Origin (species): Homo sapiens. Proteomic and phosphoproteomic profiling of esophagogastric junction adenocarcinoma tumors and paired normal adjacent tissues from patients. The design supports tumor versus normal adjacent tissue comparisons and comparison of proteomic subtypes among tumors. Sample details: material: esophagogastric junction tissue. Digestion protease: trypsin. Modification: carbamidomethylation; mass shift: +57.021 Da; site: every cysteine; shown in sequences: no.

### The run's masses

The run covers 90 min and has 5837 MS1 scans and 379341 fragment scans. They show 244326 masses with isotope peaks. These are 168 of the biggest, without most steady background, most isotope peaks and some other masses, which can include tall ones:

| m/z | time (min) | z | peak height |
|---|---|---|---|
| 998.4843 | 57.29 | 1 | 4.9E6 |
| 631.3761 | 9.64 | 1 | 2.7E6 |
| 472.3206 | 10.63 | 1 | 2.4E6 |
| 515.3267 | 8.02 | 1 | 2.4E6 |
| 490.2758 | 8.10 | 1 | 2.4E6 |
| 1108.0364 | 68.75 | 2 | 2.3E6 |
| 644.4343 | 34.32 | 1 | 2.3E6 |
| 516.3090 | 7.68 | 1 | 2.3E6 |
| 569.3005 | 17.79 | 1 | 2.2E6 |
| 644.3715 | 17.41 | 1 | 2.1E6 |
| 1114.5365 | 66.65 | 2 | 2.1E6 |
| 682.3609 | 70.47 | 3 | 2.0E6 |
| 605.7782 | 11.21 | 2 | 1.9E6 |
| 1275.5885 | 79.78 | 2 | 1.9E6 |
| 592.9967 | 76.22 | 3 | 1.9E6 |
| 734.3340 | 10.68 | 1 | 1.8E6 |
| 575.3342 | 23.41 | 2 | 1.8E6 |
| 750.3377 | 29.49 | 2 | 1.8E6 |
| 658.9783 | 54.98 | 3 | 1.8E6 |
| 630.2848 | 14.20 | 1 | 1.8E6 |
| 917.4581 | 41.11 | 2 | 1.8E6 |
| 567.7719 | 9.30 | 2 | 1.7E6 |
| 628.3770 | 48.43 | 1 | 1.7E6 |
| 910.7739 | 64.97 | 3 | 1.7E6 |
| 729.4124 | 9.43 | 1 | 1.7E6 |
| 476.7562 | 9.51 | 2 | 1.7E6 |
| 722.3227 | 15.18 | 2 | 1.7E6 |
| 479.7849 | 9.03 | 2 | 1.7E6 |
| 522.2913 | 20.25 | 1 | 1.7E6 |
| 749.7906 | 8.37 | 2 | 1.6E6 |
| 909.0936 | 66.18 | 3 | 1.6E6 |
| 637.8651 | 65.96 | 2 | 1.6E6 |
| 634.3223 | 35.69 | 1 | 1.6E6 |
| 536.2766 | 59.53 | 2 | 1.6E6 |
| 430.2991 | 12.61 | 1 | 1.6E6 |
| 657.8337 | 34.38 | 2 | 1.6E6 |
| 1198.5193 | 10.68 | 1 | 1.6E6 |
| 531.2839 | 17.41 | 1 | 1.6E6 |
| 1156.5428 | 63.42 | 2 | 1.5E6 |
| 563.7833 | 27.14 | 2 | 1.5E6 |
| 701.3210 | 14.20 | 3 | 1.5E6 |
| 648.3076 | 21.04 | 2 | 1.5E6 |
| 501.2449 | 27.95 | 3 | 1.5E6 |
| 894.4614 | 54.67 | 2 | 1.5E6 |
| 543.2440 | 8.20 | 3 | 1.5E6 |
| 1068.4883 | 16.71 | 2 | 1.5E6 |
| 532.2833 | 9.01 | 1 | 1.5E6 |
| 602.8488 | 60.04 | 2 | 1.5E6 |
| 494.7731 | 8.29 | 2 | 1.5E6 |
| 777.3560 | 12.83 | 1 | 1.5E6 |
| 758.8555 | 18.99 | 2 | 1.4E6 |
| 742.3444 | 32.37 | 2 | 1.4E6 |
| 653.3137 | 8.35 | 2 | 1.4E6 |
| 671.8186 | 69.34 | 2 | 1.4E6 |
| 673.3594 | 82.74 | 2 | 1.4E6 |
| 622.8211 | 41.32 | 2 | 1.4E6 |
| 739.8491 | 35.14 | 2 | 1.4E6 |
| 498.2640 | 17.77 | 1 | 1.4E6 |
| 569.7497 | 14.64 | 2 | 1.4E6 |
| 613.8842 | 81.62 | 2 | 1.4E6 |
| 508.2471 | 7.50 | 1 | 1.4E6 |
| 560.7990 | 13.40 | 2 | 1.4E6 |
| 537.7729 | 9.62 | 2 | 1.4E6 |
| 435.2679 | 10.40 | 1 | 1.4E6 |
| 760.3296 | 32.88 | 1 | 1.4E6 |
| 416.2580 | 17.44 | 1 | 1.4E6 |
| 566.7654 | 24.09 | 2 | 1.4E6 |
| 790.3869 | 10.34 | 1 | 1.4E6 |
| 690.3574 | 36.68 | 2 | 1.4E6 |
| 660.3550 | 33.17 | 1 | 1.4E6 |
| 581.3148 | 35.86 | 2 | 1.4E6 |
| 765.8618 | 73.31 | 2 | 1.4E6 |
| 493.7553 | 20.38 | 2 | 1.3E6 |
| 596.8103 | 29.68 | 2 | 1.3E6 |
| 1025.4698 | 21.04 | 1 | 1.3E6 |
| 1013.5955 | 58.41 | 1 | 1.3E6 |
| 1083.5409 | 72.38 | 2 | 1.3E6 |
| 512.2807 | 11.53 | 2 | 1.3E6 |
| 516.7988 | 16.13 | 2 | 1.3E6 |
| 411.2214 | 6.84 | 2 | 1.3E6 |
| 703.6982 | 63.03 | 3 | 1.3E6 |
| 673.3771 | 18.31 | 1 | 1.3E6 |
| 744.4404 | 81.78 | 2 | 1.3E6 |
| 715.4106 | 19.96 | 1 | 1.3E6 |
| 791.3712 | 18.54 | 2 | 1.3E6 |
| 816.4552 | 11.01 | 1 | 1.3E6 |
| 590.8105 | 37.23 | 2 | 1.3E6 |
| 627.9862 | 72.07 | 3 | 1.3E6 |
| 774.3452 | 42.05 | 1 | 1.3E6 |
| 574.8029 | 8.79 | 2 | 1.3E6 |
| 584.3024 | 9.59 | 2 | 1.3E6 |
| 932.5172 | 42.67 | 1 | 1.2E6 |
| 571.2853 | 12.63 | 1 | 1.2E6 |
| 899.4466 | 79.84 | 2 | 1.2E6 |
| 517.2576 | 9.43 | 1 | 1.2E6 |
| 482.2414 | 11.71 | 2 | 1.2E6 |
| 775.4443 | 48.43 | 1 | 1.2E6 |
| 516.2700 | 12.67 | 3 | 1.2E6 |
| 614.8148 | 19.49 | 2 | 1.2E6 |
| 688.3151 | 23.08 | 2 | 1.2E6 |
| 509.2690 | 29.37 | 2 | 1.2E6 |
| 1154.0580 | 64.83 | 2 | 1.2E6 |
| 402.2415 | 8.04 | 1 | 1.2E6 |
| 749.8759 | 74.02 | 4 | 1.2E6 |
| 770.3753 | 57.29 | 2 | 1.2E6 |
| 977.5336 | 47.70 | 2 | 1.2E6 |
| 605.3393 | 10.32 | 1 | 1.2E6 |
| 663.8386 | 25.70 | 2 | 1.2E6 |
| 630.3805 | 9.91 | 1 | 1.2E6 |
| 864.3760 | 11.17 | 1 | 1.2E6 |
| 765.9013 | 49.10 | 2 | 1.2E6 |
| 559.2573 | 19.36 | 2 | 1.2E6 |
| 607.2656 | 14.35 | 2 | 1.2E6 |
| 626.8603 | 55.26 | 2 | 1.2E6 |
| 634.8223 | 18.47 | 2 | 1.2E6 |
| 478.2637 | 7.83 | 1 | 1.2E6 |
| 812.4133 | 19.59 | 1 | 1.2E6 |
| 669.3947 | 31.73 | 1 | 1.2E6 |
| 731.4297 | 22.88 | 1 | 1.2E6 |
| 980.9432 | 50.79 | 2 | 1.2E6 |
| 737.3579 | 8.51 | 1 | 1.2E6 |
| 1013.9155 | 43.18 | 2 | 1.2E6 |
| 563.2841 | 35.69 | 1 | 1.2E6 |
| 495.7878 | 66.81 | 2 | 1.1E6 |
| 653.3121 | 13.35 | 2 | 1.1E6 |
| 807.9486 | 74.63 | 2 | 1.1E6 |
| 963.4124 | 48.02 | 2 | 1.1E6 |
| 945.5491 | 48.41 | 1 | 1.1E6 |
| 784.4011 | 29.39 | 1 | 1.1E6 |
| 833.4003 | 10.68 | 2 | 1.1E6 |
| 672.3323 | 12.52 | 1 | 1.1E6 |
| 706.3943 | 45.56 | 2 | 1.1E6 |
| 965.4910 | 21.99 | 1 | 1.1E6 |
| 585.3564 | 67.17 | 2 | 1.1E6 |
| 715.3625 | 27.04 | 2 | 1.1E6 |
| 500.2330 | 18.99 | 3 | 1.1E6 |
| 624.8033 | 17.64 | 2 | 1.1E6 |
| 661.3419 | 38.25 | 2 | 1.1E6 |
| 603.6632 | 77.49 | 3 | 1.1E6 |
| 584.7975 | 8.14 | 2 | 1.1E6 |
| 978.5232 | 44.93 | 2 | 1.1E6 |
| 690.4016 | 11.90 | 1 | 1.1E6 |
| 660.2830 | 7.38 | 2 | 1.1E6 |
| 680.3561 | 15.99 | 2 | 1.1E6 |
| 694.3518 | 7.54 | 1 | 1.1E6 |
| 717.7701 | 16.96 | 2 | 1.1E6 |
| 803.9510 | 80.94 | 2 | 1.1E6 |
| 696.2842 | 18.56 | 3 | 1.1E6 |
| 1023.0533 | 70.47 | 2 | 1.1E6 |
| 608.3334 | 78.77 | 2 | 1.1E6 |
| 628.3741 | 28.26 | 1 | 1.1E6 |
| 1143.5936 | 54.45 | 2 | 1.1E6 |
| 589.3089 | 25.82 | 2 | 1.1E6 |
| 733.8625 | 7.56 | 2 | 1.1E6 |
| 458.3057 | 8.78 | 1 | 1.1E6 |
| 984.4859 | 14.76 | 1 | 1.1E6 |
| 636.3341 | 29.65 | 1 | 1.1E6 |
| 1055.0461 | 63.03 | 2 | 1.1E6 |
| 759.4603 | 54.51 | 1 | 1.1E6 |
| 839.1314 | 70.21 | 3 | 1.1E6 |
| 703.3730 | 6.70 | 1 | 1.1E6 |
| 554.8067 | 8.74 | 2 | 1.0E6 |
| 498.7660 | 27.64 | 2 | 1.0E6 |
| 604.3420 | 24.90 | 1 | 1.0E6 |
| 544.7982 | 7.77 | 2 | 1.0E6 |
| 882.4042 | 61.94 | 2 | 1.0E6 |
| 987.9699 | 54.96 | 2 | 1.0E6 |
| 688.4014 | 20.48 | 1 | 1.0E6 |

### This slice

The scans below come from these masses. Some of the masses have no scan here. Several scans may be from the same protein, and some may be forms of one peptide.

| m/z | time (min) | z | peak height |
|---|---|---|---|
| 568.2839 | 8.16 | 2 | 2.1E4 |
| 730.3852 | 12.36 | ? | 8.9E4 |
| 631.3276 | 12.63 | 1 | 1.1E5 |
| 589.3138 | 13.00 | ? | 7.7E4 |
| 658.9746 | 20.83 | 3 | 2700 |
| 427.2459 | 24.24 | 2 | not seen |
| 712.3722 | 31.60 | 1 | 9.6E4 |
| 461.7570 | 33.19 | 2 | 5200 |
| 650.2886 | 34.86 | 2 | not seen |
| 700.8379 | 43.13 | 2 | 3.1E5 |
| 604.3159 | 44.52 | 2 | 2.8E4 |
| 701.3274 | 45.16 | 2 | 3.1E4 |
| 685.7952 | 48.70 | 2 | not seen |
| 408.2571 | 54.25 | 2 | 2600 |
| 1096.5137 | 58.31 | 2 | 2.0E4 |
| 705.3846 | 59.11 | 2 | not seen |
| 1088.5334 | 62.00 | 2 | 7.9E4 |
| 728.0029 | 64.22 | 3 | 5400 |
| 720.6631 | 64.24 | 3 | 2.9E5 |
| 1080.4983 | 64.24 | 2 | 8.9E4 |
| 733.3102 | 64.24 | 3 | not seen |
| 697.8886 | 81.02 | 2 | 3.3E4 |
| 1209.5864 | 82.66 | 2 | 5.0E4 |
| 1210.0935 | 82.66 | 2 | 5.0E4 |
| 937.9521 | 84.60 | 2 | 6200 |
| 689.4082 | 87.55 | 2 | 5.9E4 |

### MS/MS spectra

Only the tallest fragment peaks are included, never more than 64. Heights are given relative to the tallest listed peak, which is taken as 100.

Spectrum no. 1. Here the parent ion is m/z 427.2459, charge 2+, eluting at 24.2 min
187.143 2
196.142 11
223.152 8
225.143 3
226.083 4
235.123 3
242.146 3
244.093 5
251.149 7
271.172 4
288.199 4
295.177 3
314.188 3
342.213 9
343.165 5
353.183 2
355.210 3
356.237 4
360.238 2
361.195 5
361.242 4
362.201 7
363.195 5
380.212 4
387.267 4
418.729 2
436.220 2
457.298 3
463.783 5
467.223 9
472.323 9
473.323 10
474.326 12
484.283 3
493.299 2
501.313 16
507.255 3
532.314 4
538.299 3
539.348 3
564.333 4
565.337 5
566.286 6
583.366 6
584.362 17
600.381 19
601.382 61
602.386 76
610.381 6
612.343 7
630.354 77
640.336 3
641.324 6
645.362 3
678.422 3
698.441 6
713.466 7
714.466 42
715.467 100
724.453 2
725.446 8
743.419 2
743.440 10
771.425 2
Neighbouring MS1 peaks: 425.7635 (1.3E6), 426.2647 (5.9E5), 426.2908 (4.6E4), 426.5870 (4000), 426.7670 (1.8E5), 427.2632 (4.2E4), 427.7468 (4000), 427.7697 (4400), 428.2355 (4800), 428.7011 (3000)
Peak assignments: none
ID: no confident match

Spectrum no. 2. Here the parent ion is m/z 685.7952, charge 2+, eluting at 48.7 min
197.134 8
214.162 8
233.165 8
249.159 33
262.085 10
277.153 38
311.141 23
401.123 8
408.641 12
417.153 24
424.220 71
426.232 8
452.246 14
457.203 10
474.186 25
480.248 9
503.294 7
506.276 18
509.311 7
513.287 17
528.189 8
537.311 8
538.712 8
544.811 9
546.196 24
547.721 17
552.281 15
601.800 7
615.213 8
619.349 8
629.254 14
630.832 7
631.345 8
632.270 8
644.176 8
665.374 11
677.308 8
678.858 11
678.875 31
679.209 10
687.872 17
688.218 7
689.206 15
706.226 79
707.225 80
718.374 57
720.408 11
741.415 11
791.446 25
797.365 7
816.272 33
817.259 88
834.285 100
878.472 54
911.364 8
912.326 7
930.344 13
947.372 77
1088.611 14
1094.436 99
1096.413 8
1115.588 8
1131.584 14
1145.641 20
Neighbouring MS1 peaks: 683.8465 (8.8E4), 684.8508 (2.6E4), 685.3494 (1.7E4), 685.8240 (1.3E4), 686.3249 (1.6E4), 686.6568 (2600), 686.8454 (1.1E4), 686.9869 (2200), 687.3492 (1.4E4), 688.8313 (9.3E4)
Peak assignments:
m/z 834.29: y6
m/z 1094.44: y8
m/z 817.26: y6-NH3
m/z 706.23: y5
m/z 947.37: y7
m/z 424.22: b3
m/z 277.15: b2
m/z 816.27: y6-H2O
m/z 249.16: a2
m/z 474.19: y7++
m/z 546.20: y4
m/z 417.15: y3
m/z 547.72: y8++
m/z 552.28: int(YFLQ)
m/z 629.25: y9++
m/z 930.34: y7-NH3
m/z 408.64: y6-H2O++
m/z 262.09: int(TC)
m/z 528.19: y4-H2O
m/z 537.31: b4
m/z 538.71: y8-H2O++
m/z 509.31: a4
m/z 688.22: y5-H2O
ID: LYFLQCETCH, 99%

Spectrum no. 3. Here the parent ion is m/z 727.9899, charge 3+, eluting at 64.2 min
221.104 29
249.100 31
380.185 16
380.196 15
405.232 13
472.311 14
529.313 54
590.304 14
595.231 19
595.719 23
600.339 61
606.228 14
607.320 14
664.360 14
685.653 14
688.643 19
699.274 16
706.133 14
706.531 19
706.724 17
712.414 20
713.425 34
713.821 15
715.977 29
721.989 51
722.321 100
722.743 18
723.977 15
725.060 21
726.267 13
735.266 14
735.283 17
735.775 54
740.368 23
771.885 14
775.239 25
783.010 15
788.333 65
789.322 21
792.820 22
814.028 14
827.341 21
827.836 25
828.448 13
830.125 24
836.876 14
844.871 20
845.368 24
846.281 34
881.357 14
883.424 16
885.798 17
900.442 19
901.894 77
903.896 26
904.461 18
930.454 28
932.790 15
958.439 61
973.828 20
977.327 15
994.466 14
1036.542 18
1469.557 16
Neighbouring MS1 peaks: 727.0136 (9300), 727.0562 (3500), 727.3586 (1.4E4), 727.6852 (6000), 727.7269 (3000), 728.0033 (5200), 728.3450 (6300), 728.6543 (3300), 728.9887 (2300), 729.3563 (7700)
Peak assignments:
m/z 722.32: prec-NH3+++
m/z 901.89: y16++
m/z 788.33: y14++
m/z 958.44: y17++
m/z 600.34: y6
m/z 529.31: y5
m/z 721.99: prec-H2O+++
m/z 713.43: y7
m/z 249.10: b2-H2O
m/z 827.84: b14++ 13C
m/z 845.37: y15++ 13C
m/z 595.72: b10-NH3++
m/z 827.34: b14++
m/z 844.87: y15++
m/z 595.23: b10-H2O++
m/z 735.28: b12++
m/z 1469.56: b12
m/z 380.20: b3
m/z 607.32: b5
m/z 590.30: b5-NH3
m/z 828.45: y8
m/z 726.27: b12-H2O++
ID: EHINLGCDMDFDIAGPSIR, carrying a sodium ion in place of a proton (+21.982 Da) at an undetermined site, 40%

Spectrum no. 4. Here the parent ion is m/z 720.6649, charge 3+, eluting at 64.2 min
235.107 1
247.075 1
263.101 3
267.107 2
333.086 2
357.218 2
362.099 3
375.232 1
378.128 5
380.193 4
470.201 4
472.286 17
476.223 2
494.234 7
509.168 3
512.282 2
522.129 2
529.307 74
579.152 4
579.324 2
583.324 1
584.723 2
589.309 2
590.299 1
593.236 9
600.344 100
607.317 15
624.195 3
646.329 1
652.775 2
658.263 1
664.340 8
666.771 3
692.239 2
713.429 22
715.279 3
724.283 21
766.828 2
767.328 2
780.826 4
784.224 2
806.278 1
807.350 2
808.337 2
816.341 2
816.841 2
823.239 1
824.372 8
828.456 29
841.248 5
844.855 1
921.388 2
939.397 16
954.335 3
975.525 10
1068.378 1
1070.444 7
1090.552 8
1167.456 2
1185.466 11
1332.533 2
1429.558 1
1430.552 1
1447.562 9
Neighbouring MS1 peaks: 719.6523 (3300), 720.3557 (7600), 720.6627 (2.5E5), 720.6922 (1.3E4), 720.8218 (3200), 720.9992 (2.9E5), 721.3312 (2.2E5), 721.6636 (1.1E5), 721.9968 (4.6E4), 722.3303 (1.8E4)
Peak assignments:
m/z 600.34: y6
m/z 529.31: y5
m/z 828.46: y8
m/z 713.43: y7
m/z 724.28: b12++
m/z 472.29: y4
m/z 939.40: b8
m/z 607.32: b5
m/z 1185.47: b10
m/z 975.53: y9
m/z 1447.56: b12
m/z 593.24: b10++
m/z 1090.55: y10
m/z 664.34: b6
m/z 824.37: b7
m/z 494.23: b4
m/z 1070.44: b9
m/z 378.13: int(DFD)
m/z 470.20: b8++
m/z 780.83: b13++
m/z 380.19: b3
m/z 715.28: b12-H2O++
m/z 666.77: b11++
m/z 362.10: int(DMD)
m/z 509.17: int(DMDF)
m/z 263.10: int(DF)
m/z 589.31: b5-H2O
m/z 921.39: b8-H2O
m/z 522.13: int(CDMD)
m/z 807.35: b7-NH3
m/z 579.32: a5
m/z 816.84: b14++ 13C
m/z 333.09: int(GCD)
m/z 357.22: y7++
m/z 1167.46: b10-H2O
m/z 584.72: b10-NH3++
m/z 816.34: b14++
m/z 267.11: b2
m/z 1332.53: b11
m/z 476.22: b4-H2O
m/z 512.28: y5-NH3
m/z 235.11: int(DF-CO)
m/z 646.33: b6-H2O
m/z 247.08: int(DM)
m/z 1430.55: b12-H2O 13C
m/z 1429.56: b12-H2O
m/z 844.86: b15++
m/z 583.32: y6-NH3
m/z 658.26: b11-NH3++
m/z 375.23: y3
ID: EHINLGCDMDFDIAGPSIR, 99%

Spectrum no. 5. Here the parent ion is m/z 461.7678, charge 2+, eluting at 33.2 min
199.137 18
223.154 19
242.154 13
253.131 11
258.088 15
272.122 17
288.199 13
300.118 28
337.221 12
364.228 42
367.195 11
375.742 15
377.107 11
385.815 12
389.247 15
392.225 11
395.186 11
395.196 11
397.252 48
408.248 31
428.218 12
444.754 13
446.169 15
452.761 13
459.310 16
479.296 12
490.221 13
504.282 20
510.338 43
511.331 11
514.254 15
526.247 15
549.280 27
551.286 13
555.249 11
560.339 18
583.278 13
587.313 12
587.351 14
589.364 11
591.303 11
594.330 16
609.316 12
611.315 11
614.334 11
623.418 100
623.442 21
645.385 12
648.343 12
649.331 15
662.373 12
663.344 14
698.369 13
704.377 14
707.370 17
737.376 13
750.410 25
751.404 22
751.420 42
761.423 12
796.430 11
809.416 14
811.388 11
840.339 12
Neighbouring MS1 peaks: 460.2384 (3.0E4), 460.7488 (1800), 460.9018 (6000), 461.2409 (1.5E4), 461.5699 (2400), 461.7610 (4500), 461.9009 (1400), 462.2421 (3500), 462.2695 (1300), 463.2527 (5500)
Peak assignments:
m/z 623.42: y5
m/z 397.25: y3
m/z 510.34: y4
m/z 300.12: b3
m/z 272.12: a3
m/z 452.76: prec-H2O++
m/z 395.20: b4-H2O
ID: DPSLLLHK, 75%

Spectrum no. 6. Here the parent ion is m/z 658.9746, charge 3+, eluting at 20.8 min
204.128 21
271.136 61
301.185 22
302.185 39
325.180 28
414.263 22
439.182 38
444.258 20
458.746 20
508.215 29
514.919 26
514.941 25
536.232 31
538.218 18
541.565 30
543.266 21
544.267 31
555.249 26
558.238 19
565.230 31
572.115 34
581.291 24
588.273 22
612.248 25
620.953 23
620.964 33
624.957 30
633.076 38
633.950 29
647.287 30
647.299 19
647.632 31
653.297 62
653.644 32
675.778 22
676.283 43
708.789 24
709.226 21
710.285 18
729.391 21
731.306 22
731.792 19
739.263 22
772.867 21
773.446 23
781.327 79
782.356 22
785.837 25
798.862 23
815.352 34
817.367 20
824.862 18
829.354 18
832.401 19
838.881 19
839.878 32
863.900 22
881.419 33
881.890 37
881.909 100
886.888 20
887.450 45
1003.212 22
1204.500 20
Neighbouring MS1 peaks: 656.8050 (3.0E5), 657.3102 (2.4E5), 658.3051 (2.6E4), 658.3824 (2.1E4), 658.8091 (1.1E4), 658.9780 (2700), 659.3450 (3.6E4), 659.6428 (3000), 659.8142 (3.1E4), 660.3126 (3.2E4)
Peak assignments:
m/z 781.33: b13++
m/z 653.30: prec-NH3+++
m/z 271.14: b3
m/z 887.45: y8
m/z 881.42: y15++
m/z 536.23: b9-NH3++
m/z 581.29: y10++
m/z 414.26: y4
m/z 675.78: b11++
m/z 301.19: y3
m/z 829.35: b14-NH3++
ID: NVGYHNEHHDFPNIPGK, 50%

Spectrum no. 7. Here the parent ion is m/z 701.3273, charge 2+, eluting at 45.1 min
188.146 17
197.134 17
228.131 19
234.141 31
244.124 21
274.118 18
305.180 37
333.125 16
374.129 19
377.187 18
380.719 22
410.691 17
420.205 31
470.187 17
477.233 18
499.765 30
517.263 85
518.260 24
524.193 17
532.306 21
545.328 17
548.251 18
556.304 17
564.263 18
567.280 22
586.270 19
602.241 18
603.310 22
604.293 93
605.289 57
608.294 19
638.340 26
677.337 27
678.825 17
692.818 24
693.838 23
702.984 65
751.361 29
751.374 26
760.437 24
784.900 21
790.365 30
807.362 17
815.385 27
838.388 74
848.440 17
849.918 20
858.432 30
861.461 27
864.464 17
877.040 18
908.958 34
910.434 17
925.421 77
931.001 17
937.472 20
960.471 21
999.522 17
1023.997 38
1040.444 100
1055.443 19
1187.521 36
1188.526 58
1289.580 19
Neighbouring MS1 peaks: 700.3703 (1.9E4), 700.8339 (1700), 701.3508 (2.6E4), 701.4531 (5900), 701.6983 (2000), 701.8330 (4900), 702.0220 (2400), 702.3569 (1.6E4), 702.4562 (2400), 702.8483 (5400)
Peak assignments:
m/z 1040.44: y10
m/z 604.29: y6
m/z 517.26: y5
m/z 925.42: y9
m/z 838.39: y8
m/z 305.18: y3
m/z 1187.52: y11
m/z 420.21: y4
m/z 751.36: y7
m/z 692.82: prec-NH3++
m/z 586.27: y6-H2O
m/z 564.26: b5
m/z 477.23: b4
m/z 410.69: y8-H2O++
ID: LTFDSSFSPN[+0.9840]TGK, 99%

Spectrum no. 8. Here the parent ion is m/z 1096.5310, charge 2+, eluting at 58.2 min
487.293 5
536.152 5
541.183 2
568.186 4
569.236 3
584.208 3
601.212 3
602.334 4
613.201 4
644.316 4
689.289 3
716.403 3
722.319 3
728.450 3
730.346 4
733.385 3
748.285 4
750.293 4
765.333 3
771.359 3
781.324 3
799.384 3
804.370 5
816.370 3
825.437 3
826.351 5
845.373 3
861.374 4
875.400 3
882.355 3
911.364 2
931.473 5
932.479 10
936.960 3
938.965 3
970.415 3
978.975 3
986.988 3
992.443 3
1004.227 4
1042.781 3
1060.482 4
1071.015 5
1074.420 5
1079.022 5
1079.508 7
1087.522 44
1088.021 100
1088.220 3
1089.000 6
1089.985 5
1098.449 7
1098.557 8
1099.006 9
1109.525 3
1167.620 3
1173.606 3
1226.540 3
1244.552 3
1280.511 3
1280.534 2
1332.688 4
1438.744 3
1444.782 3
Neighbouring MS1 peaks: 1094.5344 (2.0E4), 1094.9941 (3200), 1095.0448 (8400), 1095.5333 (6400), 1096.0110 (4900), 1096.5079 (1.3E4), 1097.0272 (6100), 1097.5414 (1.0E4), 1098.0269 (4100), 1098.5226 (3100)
Peak assignments:
m/z 1088.02: prec-NH3++
m/z 1087.52: prec-H2O++
m/z 487.29: y4
m/z 931.47: y8
m/z 602.33: y5
m/z 861.37: b7
m/z 748.29: b6
m/z 1444.78: y13
m/z 1244.55: b11-NH3
m/z 1173.61: y10
m/z 986.99: y18-NH3++
ID: W[+15.9949]NTDNTLGTEITVEDQLAR, 25%

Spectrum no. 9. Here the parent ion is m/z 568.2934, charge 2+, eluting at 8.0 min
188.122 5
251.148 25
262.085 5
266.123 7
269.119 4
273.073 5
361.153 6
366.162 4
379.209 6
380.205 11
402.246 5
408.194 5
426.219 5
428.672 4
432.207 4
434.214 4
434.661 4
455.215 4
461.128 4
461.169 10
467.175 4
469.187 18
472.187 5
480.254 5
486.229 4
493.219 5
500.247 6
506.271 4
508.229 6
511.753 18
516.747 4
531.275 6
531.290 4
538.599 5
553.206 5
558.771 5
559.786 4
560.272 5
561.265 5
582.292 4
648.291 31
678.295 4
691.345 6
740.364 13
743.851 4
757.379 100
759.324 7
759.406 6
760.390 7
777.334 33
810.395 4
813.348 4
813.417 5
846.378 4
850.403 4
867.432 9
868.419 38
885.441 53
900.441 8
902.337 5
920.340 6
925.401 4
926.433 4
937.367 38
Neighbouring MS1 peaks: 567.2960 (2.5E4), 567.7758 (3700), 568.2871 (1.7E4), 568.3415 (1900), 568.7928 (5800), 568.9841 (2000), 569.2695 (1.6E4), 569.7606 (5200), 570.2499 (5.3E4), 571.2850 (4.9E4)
Peak assignments:
m/z 757.38: y6
m/z 885.44: y7
m/z 868.42: y7-NH3
m/z 251.15: b2
m/z 511.75: y8++
m/z 740.36: y6-NH3
m/z 867.43: y7-H2O
m/z 266.12: int(HQ)
m/z 379.21: b3
m/z 402.25: y3
m/z 559.79: prec-NH3++
m/z 455.22: int(PEEV)
m/z 434.21: y7-H2O++
m/z 531.29: y4
ID: LHQPEEVQR, 99%

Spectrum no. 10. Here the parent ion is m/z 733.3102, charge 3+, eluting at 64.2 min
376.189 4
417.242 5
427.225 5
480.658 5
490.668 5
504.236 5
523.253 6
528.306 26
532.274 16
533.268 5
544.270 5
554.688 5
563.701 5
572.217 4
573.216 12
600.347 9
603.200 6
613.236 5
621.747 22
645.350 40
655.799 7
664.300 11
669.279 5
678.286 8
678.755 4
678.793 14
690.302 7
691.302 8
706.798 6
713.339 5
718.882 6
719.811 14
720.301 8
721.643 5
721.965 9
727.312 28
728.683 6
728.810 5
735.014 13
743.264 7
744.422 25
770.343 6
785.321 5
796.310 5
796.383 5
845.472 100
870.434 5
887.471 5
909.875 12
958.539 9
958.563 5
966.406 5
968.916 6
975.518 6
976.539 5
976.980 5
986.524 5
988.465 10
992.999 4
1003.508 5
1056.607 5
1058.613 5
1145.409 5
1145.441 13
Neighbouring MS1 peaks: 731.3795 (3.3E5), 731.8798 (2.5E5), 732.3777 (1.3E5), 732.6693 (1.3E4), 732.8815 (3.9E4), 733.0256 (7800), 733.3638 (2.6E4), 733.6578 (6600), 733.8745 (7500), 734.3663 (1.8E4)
Peak assignments:
m/z 727.31: prec-H2O+++
m/z 678.79: y12-H2O++
m/z 909.88: y16++
m/z 600.35: y6
m/z 743.26: b12++
m/z 690.30: y18+++
m/z 603.20: b10-H2O++
m/z 975.52: y9
m/z 966.41: y17++
m/z 796.31: y14++
m/z 554.69: b9++
m/z 480.66: b8-NH3++
ID: EHINLGCDMDFDIAGPSIR, carrying a calcium ion in place of two protons (+37.947 Da) at an undetermined site, 35%

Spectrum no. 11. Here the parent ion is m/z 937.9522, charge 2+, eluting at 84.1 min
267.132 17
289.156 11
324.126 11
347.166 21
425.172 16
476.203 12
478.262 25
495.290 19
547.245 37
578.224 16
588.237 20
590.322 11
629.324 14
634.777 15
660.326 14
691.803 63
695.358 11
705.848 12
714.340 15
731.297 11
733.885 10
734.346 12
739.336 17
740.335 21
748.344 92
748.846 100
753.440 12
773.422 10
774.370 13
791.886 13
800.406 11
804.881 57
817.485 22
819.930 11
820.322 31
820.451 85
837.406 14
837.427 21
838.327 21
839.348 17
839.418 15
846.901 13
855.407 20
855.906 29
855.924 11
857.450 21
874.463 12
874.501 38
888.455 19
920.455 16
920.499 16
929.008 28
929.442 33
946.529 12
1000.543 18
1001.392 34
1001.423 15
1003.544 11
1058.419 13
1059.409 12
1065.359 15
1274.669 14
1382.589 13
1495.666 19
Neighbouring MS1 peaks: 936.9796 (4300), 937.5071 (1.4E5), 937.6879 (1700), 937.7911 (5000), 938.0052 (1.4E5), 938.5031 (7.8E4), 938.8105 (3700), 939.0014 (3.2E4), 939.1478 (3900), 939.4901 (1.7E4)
Peak assignments:
m/z 748.85: b13++ 13C
m/z 748.34: b13++
m/z 691.80: b12++
m/z 804.88: b14++
m/z 874.50: y8
m/z 1001.39: b8
m/z 929.44: prec-NH3++
m/z 820.32: b7-H2O
m/z 855.91: b15++ 13C
m/z 817.49: y7
m/z 838.33: b7
m/z 855.41: b15++
m/z 588.24: b5
m/z 1495.67: b13
m/z 739.34: b13-H2O++
m/z 267.13: y2
m/z 425.17: b4
m/z 634.78: b11++
m/z 1058.42: b9
m/z 1382.59: b12
m/z 846.90: b15-NH3++
m/z 324.13: b3
m/z 590.32: y5-NH3
ID: GHETYSYYGPLNLLTF, 99%

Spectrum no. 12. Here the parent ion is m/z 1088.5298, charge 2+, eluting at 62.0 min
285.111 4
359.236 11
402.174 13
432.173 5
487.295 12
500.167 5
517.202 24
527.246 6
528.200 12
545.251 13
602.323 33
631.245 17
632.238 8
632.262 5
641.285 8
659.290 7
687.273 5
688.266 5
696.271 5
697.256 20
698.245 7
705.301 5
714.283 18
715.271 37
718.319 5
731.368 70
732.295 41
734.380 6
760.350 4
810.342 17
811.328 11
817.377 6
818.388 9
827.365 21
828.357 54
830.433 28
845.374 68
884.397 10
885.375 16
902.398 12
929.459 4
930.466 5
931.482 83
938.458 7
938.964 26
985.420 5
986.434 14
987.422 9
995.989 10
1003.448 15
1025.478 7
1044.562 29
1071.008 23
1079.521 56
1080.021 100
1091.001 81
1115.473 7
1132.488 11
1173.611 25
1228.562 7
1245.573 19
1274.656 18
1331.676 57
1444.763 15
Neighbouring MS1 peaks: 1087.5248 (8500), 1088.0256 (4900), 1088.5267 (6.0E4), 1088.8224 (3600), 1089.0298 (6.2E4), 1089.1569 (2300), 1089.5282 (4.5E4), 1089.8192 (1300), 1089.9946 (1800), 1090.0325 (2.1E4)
Peak assignments:
m/z 1080.02: prec-NH3++
m/z 931.48: y8
m/z 731.37: y6
m/z 845.37: b7
m/z 1331.68: y12
m/z 1079.52: prec-H2O++
m/z 828.36: b7-NH3
m/z 732.30: b6
m/z 715.27: b6-NH3
m/z 602.32: y5
m/z 1044.56: y9
m/z 830.43: y7
m/z 1173.61: y10
m/z 517.20: b4
m/z 827.37: b7-H2O
m/z 1245.57: b11
m/z 1274.66: y11
m/z 714.28: b6-H2O
m/z 631.25: b5
m/z 885.38: b8-NH3
m/z 1444.76: y13
m/z 1003.45: b9
m/z 402.17: b3
m/z 487.30: y4
m/z 902.40: b8
m/z 1132.49: b10
m/z 359.24: y3
m/z 884.40: b8-H2O
m/z 1115.47: b10-NH3
m/z 938.46: y17++
m/z 817.38: a7
m/z 432.17: int(TDNT)
m/z 929.46: y17-H2O++
ID: WNTDNTLGTEITVEDQLAR, 99%

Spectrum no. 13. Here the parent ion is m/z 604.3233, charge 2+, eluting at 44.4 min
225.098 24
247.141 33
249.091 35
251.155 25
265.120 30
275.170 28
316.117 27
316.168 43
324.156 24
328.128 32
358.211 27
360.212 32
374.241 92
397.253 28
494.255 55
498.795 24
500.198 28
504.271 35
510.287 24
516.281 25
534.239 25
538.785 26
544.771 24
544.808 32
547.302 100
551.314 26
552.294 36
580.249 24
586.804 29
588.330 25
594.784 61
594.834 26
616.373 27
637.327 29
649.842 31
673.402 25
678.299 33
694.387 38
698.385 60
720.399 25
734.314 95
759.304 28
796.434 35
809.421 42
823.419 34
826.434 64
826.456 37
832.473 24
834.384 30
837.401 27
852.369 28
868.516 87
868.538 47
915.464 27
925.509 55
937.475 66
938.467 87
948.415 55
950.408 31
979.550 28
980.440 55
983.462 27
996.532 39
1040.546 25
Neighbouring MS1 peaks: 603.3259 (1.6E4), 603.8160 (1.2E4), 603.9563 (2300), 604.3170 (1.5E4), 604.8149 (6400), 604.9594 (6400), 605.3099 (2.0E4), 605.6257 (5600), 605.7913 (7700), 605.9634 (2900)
Peak assignments:
m/z 547.30: y9++
m/z 826.43: y6
m/z 698.39: y5
m/z 925.51: y7
m/z 809.42: y6-NH3
m/z 996.53: y8
m/z 275.17: y2
m/z 915.46: b8-H2O
m/z 551.31: y4
m/z 538.79: y9-NH3++
ID: NPAVQFLYQK, 99%

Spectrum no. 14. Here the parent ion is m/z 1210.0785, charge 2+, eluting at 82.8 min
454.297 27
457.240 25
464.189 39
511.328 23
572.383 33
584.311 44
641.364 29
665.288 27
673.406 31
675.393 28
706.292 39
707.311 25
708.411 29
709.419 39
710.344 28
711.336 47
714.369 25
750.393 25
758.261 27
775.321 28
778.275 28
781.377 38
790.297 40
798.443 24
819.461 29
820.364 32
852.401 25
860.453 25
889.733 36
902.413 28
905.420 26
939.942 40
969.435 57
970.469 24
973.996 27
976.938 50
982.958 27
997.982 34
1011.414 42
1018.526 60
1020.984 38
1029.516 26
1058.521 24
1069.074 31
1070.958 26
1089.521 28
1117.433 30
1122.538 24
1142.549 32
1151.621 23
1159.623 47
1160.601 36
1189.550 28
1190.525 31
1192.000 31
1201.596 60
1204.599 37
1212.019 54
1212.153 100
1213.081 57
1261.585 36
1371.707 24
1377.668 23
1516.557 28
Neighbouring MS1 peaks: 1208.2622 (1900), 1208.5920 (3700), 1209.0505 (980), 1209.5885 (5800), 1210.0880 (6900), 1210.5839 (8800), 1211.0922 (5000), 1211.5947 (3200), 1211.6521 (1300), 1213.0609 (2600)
Peak assignments: none
ID: no peptide assigned

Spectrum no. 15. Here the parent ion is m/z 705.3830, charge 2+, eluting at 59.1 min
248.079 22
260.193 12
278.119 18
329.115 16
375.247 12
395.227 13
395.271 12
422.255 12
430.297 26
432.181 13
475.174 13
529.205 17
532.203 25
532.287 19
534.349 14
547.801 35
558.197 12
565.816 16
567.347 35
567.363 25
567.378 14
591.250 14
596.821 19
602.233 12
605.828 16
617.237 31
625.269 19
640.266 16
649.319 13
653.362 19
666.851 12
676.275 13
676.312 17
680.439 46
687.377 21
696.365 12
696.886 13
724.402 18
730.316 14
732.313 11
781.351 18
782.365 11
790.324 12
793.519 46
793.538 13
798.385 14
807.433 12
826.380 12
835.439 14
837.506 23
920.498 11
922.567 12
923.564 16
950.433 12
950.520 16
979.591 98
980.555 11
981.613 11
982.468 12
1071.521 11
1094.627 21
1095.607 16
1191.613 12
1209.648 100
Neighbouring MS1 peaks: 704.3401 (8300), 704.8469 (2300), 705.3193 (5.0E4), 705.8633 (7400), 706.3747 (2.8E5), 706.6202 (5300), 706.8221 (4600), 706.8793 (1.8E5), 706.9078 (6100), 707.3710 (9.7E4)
Peak assignments:
m/z 1209.65: y11
m/z 979.59: y9
m/z 680.44: y6
m/z 547.80: y10++
m/z 617.24: b6
m/z 430.30: y4
m/z 567.36: y5
m/z 1094.63: y10
m/z 653.36: y12-NH3++
m/z 596.82: y11-NH3++
m/z 730.32: b7
m/z 696.89: prec-NH3++
m/z 793.54: y7
m/z 696.37: prec-H2O++
m/z 922.57: y8
m/z 260.19: y2
m/z 1191.61: y11-H2O
ID: SIDDGELLHGILK, 99%

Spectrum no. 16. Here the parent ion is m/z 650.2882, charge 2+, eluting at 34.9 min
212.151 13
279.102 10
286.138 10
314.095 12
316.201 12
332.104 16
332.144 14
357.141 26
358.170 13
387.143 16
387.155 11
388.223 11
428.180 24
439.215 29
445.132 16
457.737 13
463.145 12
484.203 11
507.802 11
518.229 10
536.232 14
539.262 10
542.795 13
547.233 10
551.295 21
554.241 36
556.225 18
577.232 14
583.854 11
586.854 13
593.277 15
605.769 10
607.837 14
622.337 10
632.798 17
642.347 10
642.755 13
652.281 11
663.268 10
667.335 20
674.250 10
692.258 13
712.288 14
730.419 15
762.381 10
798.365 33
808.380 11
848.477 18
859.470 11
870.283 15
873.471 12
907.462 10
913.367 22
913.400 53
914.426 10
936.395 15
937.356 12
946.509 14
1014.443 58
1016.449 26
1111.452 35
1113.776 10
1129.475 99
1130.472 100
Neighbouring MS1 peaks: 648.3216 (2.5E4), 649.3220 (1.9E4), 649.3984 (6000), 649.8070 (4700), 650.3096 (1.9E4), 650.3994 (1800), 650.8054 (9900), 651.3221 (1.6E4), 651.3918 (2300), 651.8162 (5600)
Peak assignments:
m/z 1130.47: y9 13C
m/z 1129.48: y9
m/z 1014.44: y8
m/z 913.40: y7
m/z 554.24: y4
m/z 1111.45: y9-H2O
m/z 798.37: y6
m/z 439.22: y3
m/z 667.34: y5
m/z 556.23: y9-H2O++
m/z 536.23: y4-H2O
m/z 463.15: int(DTDM)
m/z 484.20: b5-H2O
m/z 605.77: y10-H2O++
m/z 286.14: b3
ID: AVDTDMIDYEK, 99%

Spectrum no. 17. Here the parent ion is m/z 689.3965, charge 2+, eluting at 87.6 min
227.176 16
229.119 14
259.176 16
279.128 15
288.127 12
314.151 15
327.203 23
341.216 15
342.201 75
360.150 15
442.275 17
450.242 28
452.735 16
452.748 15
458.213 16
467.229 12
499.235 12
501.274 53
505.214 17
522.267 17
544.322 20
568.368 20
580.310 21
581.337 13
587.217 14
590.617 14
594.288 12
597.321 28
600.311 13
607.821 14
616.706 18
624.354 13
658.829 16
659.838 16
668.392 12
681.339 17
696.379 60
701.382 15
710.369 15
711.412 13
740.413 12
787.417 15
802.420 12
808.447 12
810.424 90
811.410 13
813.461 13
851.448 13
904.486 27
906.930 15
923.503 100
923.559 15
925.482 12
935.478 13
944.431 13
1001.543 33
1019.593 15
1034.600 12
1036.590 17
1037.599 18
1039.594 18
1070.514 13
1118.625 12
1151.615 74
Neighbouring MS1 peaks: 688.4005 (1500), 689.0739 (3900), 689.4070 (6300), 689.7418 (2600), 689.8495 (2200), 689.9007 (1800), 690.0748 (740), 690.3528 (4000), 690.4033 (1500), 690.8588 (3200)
Peak assignments:
m/z 923.50: y7
m/z 810.42: y6
m/z 342.20: b3
m/z 1151.62: y9
m/z 696.38: y5
m/z 450.24: y3
m/z 327.20: int(LNV)
m/z 568.37: b5
m/z 1037.60: y8 13C
m/z 522.27: int(VFFQ)
m/z 1036.59: y8
m/z 227.18: b2
m/z 341.22: int(ILN)
ID: LIDILNVFFQR, 99%

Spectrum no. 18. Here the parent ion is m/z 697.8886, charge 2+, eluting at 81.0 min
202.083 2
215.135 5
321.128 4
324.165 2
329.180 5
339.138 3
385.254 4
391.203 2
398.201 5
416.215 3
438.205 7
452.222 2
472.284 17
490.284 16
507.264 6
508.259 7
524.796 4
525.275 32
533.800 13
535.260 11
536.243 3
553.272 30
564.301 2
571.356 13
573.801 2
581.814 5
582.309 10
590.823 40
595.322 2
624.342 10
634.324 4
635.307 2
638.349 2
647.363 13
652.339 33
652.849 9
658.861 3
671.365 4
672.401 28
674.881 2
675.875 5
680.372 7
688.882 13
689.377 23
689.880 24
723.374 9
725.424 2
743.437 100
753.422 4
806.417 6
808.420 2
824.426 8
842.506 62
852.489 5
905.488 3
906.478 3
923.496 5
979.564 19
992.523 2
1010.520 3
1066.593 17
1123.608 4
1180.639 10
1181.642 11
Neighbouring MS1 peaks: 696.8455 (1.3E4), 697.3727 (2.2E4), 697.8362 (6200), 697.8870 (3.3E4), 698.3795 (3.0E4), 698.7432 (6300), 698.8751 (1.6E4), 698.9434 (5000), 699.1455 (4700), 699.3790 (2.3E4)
Peak assignments:
m/z 842.51: y8
m/z 590.82: y11++
m/z 525.28: a5
m/z 553.27: b5
m/z 689.88: prec-NH3++ 13C
m/z 689.38: prec-NH3++
m/z 472.28: y4
m/z 1066.59: y10
m/z 688.88: prec-H2O++
m/z 533.80: y10++
m/z 1181.64: y11 13C
m/z 535.26: b5-H2O
m/z 582.31: y11-NH3++
m/z 1180.64: y11
m/z 329.18: b3
m/z 215.14: b2
m/z 923.50: b9
m/z 581.81: y11-H2O++
m/z 524.80: y10-H2O++
m/z 385.25: y3
m/z 321.13: int(NHS-H2O)
m/z 905.49: b9-H2O
m/z 339.14: int(NHS)
m/z 536.24: b5-NH3
m/z 1010.52: b10
m/z 992.52: b10-H2O
ID: LTNHSSGLLSPLR, 35% or LTHNSSGLLSPLR, 15%
These differ by one swap of neighbours.

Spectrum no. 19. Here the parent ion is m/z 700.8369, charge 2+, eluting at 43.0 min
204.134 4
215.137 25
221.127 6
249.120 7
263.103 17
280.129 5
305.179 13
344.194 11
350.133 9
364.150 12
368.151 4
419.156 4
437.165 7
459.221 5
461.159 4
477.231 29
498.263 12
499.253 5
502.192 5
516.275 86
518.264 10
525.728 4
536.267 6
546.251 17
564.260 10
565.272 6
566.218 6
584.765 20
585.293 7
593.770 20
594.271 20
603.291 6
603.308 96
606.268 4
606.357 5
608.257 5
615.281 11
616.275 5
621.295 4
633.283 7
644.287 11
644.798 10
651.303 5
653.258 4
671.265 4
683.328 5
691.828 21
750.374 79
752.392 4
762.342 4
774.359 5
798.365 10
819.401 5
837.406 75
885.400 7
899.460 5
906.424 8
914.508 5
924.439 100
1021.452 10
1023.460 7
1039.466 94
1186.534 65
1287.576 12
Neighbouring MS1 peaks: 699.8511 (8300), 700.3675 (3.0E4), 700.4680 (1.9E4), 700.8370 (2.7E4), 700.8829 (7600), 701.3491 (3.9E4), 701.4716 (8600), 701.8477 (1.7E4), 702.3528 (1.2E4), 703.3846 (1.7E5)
Compared with scan 7, this peptide measures about 0.98 Da lighter. The peaks in common include scan 7's b4, b5 and y3. Moved by the same mass: scan 7's y5 to 516.28, y6 to 603.31, y7 to 750.37, y8 to 837.41, y9 to 924.44.
Peak assignments:
m/z 924.44: y9
m/z 603.31: y6
m/z 1039.47: y10
m/z 516.28: y5
m/z 750.37: y7
m/z 837.41: y8
m/z 1186.53: y11
m/z 477.23: b4
m/z 215.14: b2
m/z 691.83: prec-H2O++
m/z 584.77: y11-H2O++
m/z 594.27: y11++ 13C
m/z 593.77: y11++
m/z 263.10: int(FD)
m/z 546.25: b5-H2O
m/z 305.18: y3
m/z 498.26: y5-H2O
m/z 364.15: int(TFD)
m/z 1287.58: y12
m/z 644.29: y12++
m/z 344.19: b3-H2O
m/z 798.37: b7
m/z 564.26: b5
m/z 1021.45: y10-H2O
m/z 350.13: int(FDS)
m/z 906.42: y9-H2O
m/z 885.40: b8
m/z 437.17: int(FDSS)
m/z 585.29: y6-H2O
m/z 633.28: b6-H2O
m/z 536.27: a5
m/z 459.22: b4-H2O
m/z 651.30: b6
m/z 819.40: y8-H2O
m/z 499.25: y5-NH3
m/z 204.13: y2
ID: LTFDSSFSPNTGK, 99%

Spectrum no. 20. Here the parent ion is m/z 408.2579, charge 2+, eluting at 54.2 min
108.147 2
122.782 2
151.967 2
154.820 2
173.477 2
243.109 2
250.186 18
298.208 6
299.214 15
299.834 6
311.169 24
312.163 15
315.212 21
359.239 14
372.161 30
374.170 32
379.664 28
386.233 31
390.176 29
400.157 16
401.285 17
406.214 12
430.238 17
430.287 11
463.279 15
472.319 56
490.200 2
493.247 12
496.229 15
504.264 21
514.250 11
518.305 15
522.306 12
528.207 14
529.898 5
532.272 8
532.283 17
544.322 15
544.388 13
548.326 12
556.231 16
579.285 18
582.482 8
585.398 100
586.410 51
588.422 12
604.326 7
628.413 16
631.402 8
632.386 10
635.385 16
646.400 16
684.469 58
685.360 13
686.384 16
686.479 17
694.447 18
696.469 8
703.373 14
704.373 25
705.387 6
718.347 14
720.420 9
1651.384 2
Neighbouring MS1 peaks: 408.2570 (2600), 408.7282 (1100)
Peak assignments:
m/z 585.40: y5
m/z 684.47: y6
m/z 472.32: y4
m/z 359.24: y3
ID: MVLIALR, 70%

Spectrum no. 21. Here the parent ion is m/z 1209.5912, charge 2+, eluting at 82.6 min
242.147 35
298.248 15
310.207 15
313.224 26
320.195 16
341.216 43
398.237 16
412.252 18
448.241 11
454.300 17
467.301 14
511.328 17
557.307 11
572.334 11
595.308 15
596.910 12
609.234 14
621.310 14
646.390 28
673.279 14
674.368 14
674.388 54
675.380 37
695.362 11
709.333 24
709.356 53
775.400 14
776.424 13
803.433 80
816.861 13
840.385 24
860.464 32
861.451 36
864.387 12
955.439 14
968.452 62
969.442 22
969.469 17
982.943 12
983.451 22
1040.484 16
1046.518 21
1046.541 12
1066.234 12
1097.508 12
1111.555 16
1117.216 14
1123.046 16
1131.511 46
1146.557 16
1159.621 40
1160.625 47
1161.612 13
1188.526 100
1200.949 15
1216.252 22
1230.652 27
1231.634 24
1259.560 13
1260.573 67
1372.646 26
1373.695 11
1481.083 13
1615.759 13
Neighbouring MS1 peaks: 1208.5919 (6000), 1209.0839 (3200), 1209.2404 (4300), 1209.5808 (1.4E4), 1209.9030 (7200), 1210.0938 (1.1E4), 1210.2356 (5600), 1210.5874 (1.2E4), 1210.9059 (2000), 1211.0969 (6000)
Peak assignments:
m/z 1188.53: y10
m/z 803.43: b8
m/z 968.45: y8
m/z 674.39: b7
m/z 709.36: y6
m/z 1160.63: b11 13C
m/z 1131.51: y9
m/z 341.22: b4
m/z 1159.62: b11
m/z 242.15: b3
m/z 860.46: b9
m/z 646.39: a7
m/z 1230.65: b12
m/z 313.22: a4
m/z 1372.65: y12
m/z 840.39: y7
m/z 983.45: y17++ 13C
m/z 454.30: b5
m/z 511.33: b6
m/z 595.31: y5
m/z 1615.76: y14
m/z 1259.56: y11
m/z 864.39: y15-NH3++
m/z 982.94: y17++
m/z 1046.54: b10
m/z 448.24: y4
ID: GALVLGYEGWLAGYQMNFETAK, 99%

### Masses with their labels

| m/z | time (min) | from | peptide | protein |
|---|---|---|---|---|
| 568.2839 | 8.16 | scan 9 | LHQPEEVQR | ENTPD5 |
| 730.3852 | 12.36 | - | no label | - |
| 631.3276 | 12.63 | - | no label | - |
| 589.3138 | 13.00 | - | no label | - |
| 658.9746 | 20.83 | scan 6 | NVGYHNEHHDFPNIPGK (uncertain) | DEGS1, if the peptide is right |
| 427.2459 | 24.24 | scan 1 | no label | - |
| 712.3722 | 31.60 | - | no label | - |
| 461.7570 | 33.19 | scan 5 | DPSLLLHK (uncertain) | MFHAS1, if the peptide is right |
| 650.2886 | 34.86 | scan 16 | AVDTDMIDYEK | ENTPD5 |
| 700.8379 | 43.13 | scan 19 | LTFDSSFSPNTGK | VDAC1 |
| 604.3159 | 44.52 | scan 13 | NPAVQFLYQK | LTN1 |
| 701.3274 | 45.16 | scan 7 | LTFDSSFSPN[+0.9840]TGK | VDAC1 |
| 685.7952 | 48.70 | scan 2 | LYFLQCETCH | EIF2S2 |
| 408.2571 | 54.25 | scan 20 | MVLIALR (uncertain) | LTN1, if the peptide is right |
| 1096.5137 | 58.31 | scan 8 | W[+15.9949]NTDNTLGTEITVEDQLAR (only a guess) | VDAC1, if the peptide is right |
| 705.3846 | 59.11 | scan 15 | SIDDGELLHGILK | LTN1 |
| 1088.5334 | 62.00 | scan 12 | WNTDNTLGTEITVEDQLAR | VDAC1 |
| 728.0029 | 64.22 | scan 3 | EHINLGCDMDFDIAGPSIR with a sodium ion in place of a proton (+21.982 Da); the site is not settled (only a guess) | VDAC1, if the peptide is right |
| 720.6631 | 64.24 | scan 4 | EHINLGCDMDFDIAGPSIR | VDAC1 |
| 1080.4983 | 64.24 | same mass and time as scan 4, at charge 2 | EHINLGCDMDFDIAGPSIR | VDAC1 |
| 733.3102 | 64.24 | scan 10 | EHINLGCDMDFDIAGPSIR and a calcium ion in place of two protons (+37.947 Da), position not fixed by the fragments (only a guess) | VDAC1, if the peptide is right |
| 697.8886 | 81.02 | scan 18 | LTNHSSGLLSPLR (only a guess) | - |
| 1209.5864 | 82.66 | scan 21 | GALVLGYEGWLAGYQMNFETAK | VDAC1 |
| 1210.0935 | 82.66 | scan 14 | no label | - |
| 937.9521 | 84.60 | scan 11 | GHETYSYYGPLNLLTF | DEGS1 |
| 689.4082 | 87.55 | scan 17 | LIDILNVFFQR | MFHAS1 |

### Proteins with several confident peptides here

- Scans 4, 7, 12, 19 and 21: 4 peptides of Non-selective voltage-gated ion channel VDAC1 (VDAC1, P21796). These scans cover residues 75-93, 97-109 and 121-161 of its 283 residues. Scans 3, 8 and 10 may belong here too.
- Scans 9 and 16: 2 peptides of Nucleoside diphosphate phosphatase ENTPD5 (ENTPD5, O75356). These scans cover residues 315-323 and 336-346 of its 428 residues.
- Scans 13 and 15: 2 peptides of E3 ubiquitin-protein ligase listerin (LTN1, O94822). These scans cover residues 656-665 and 1179-1191 of its 1766 residues. Scan 20 may belong here too.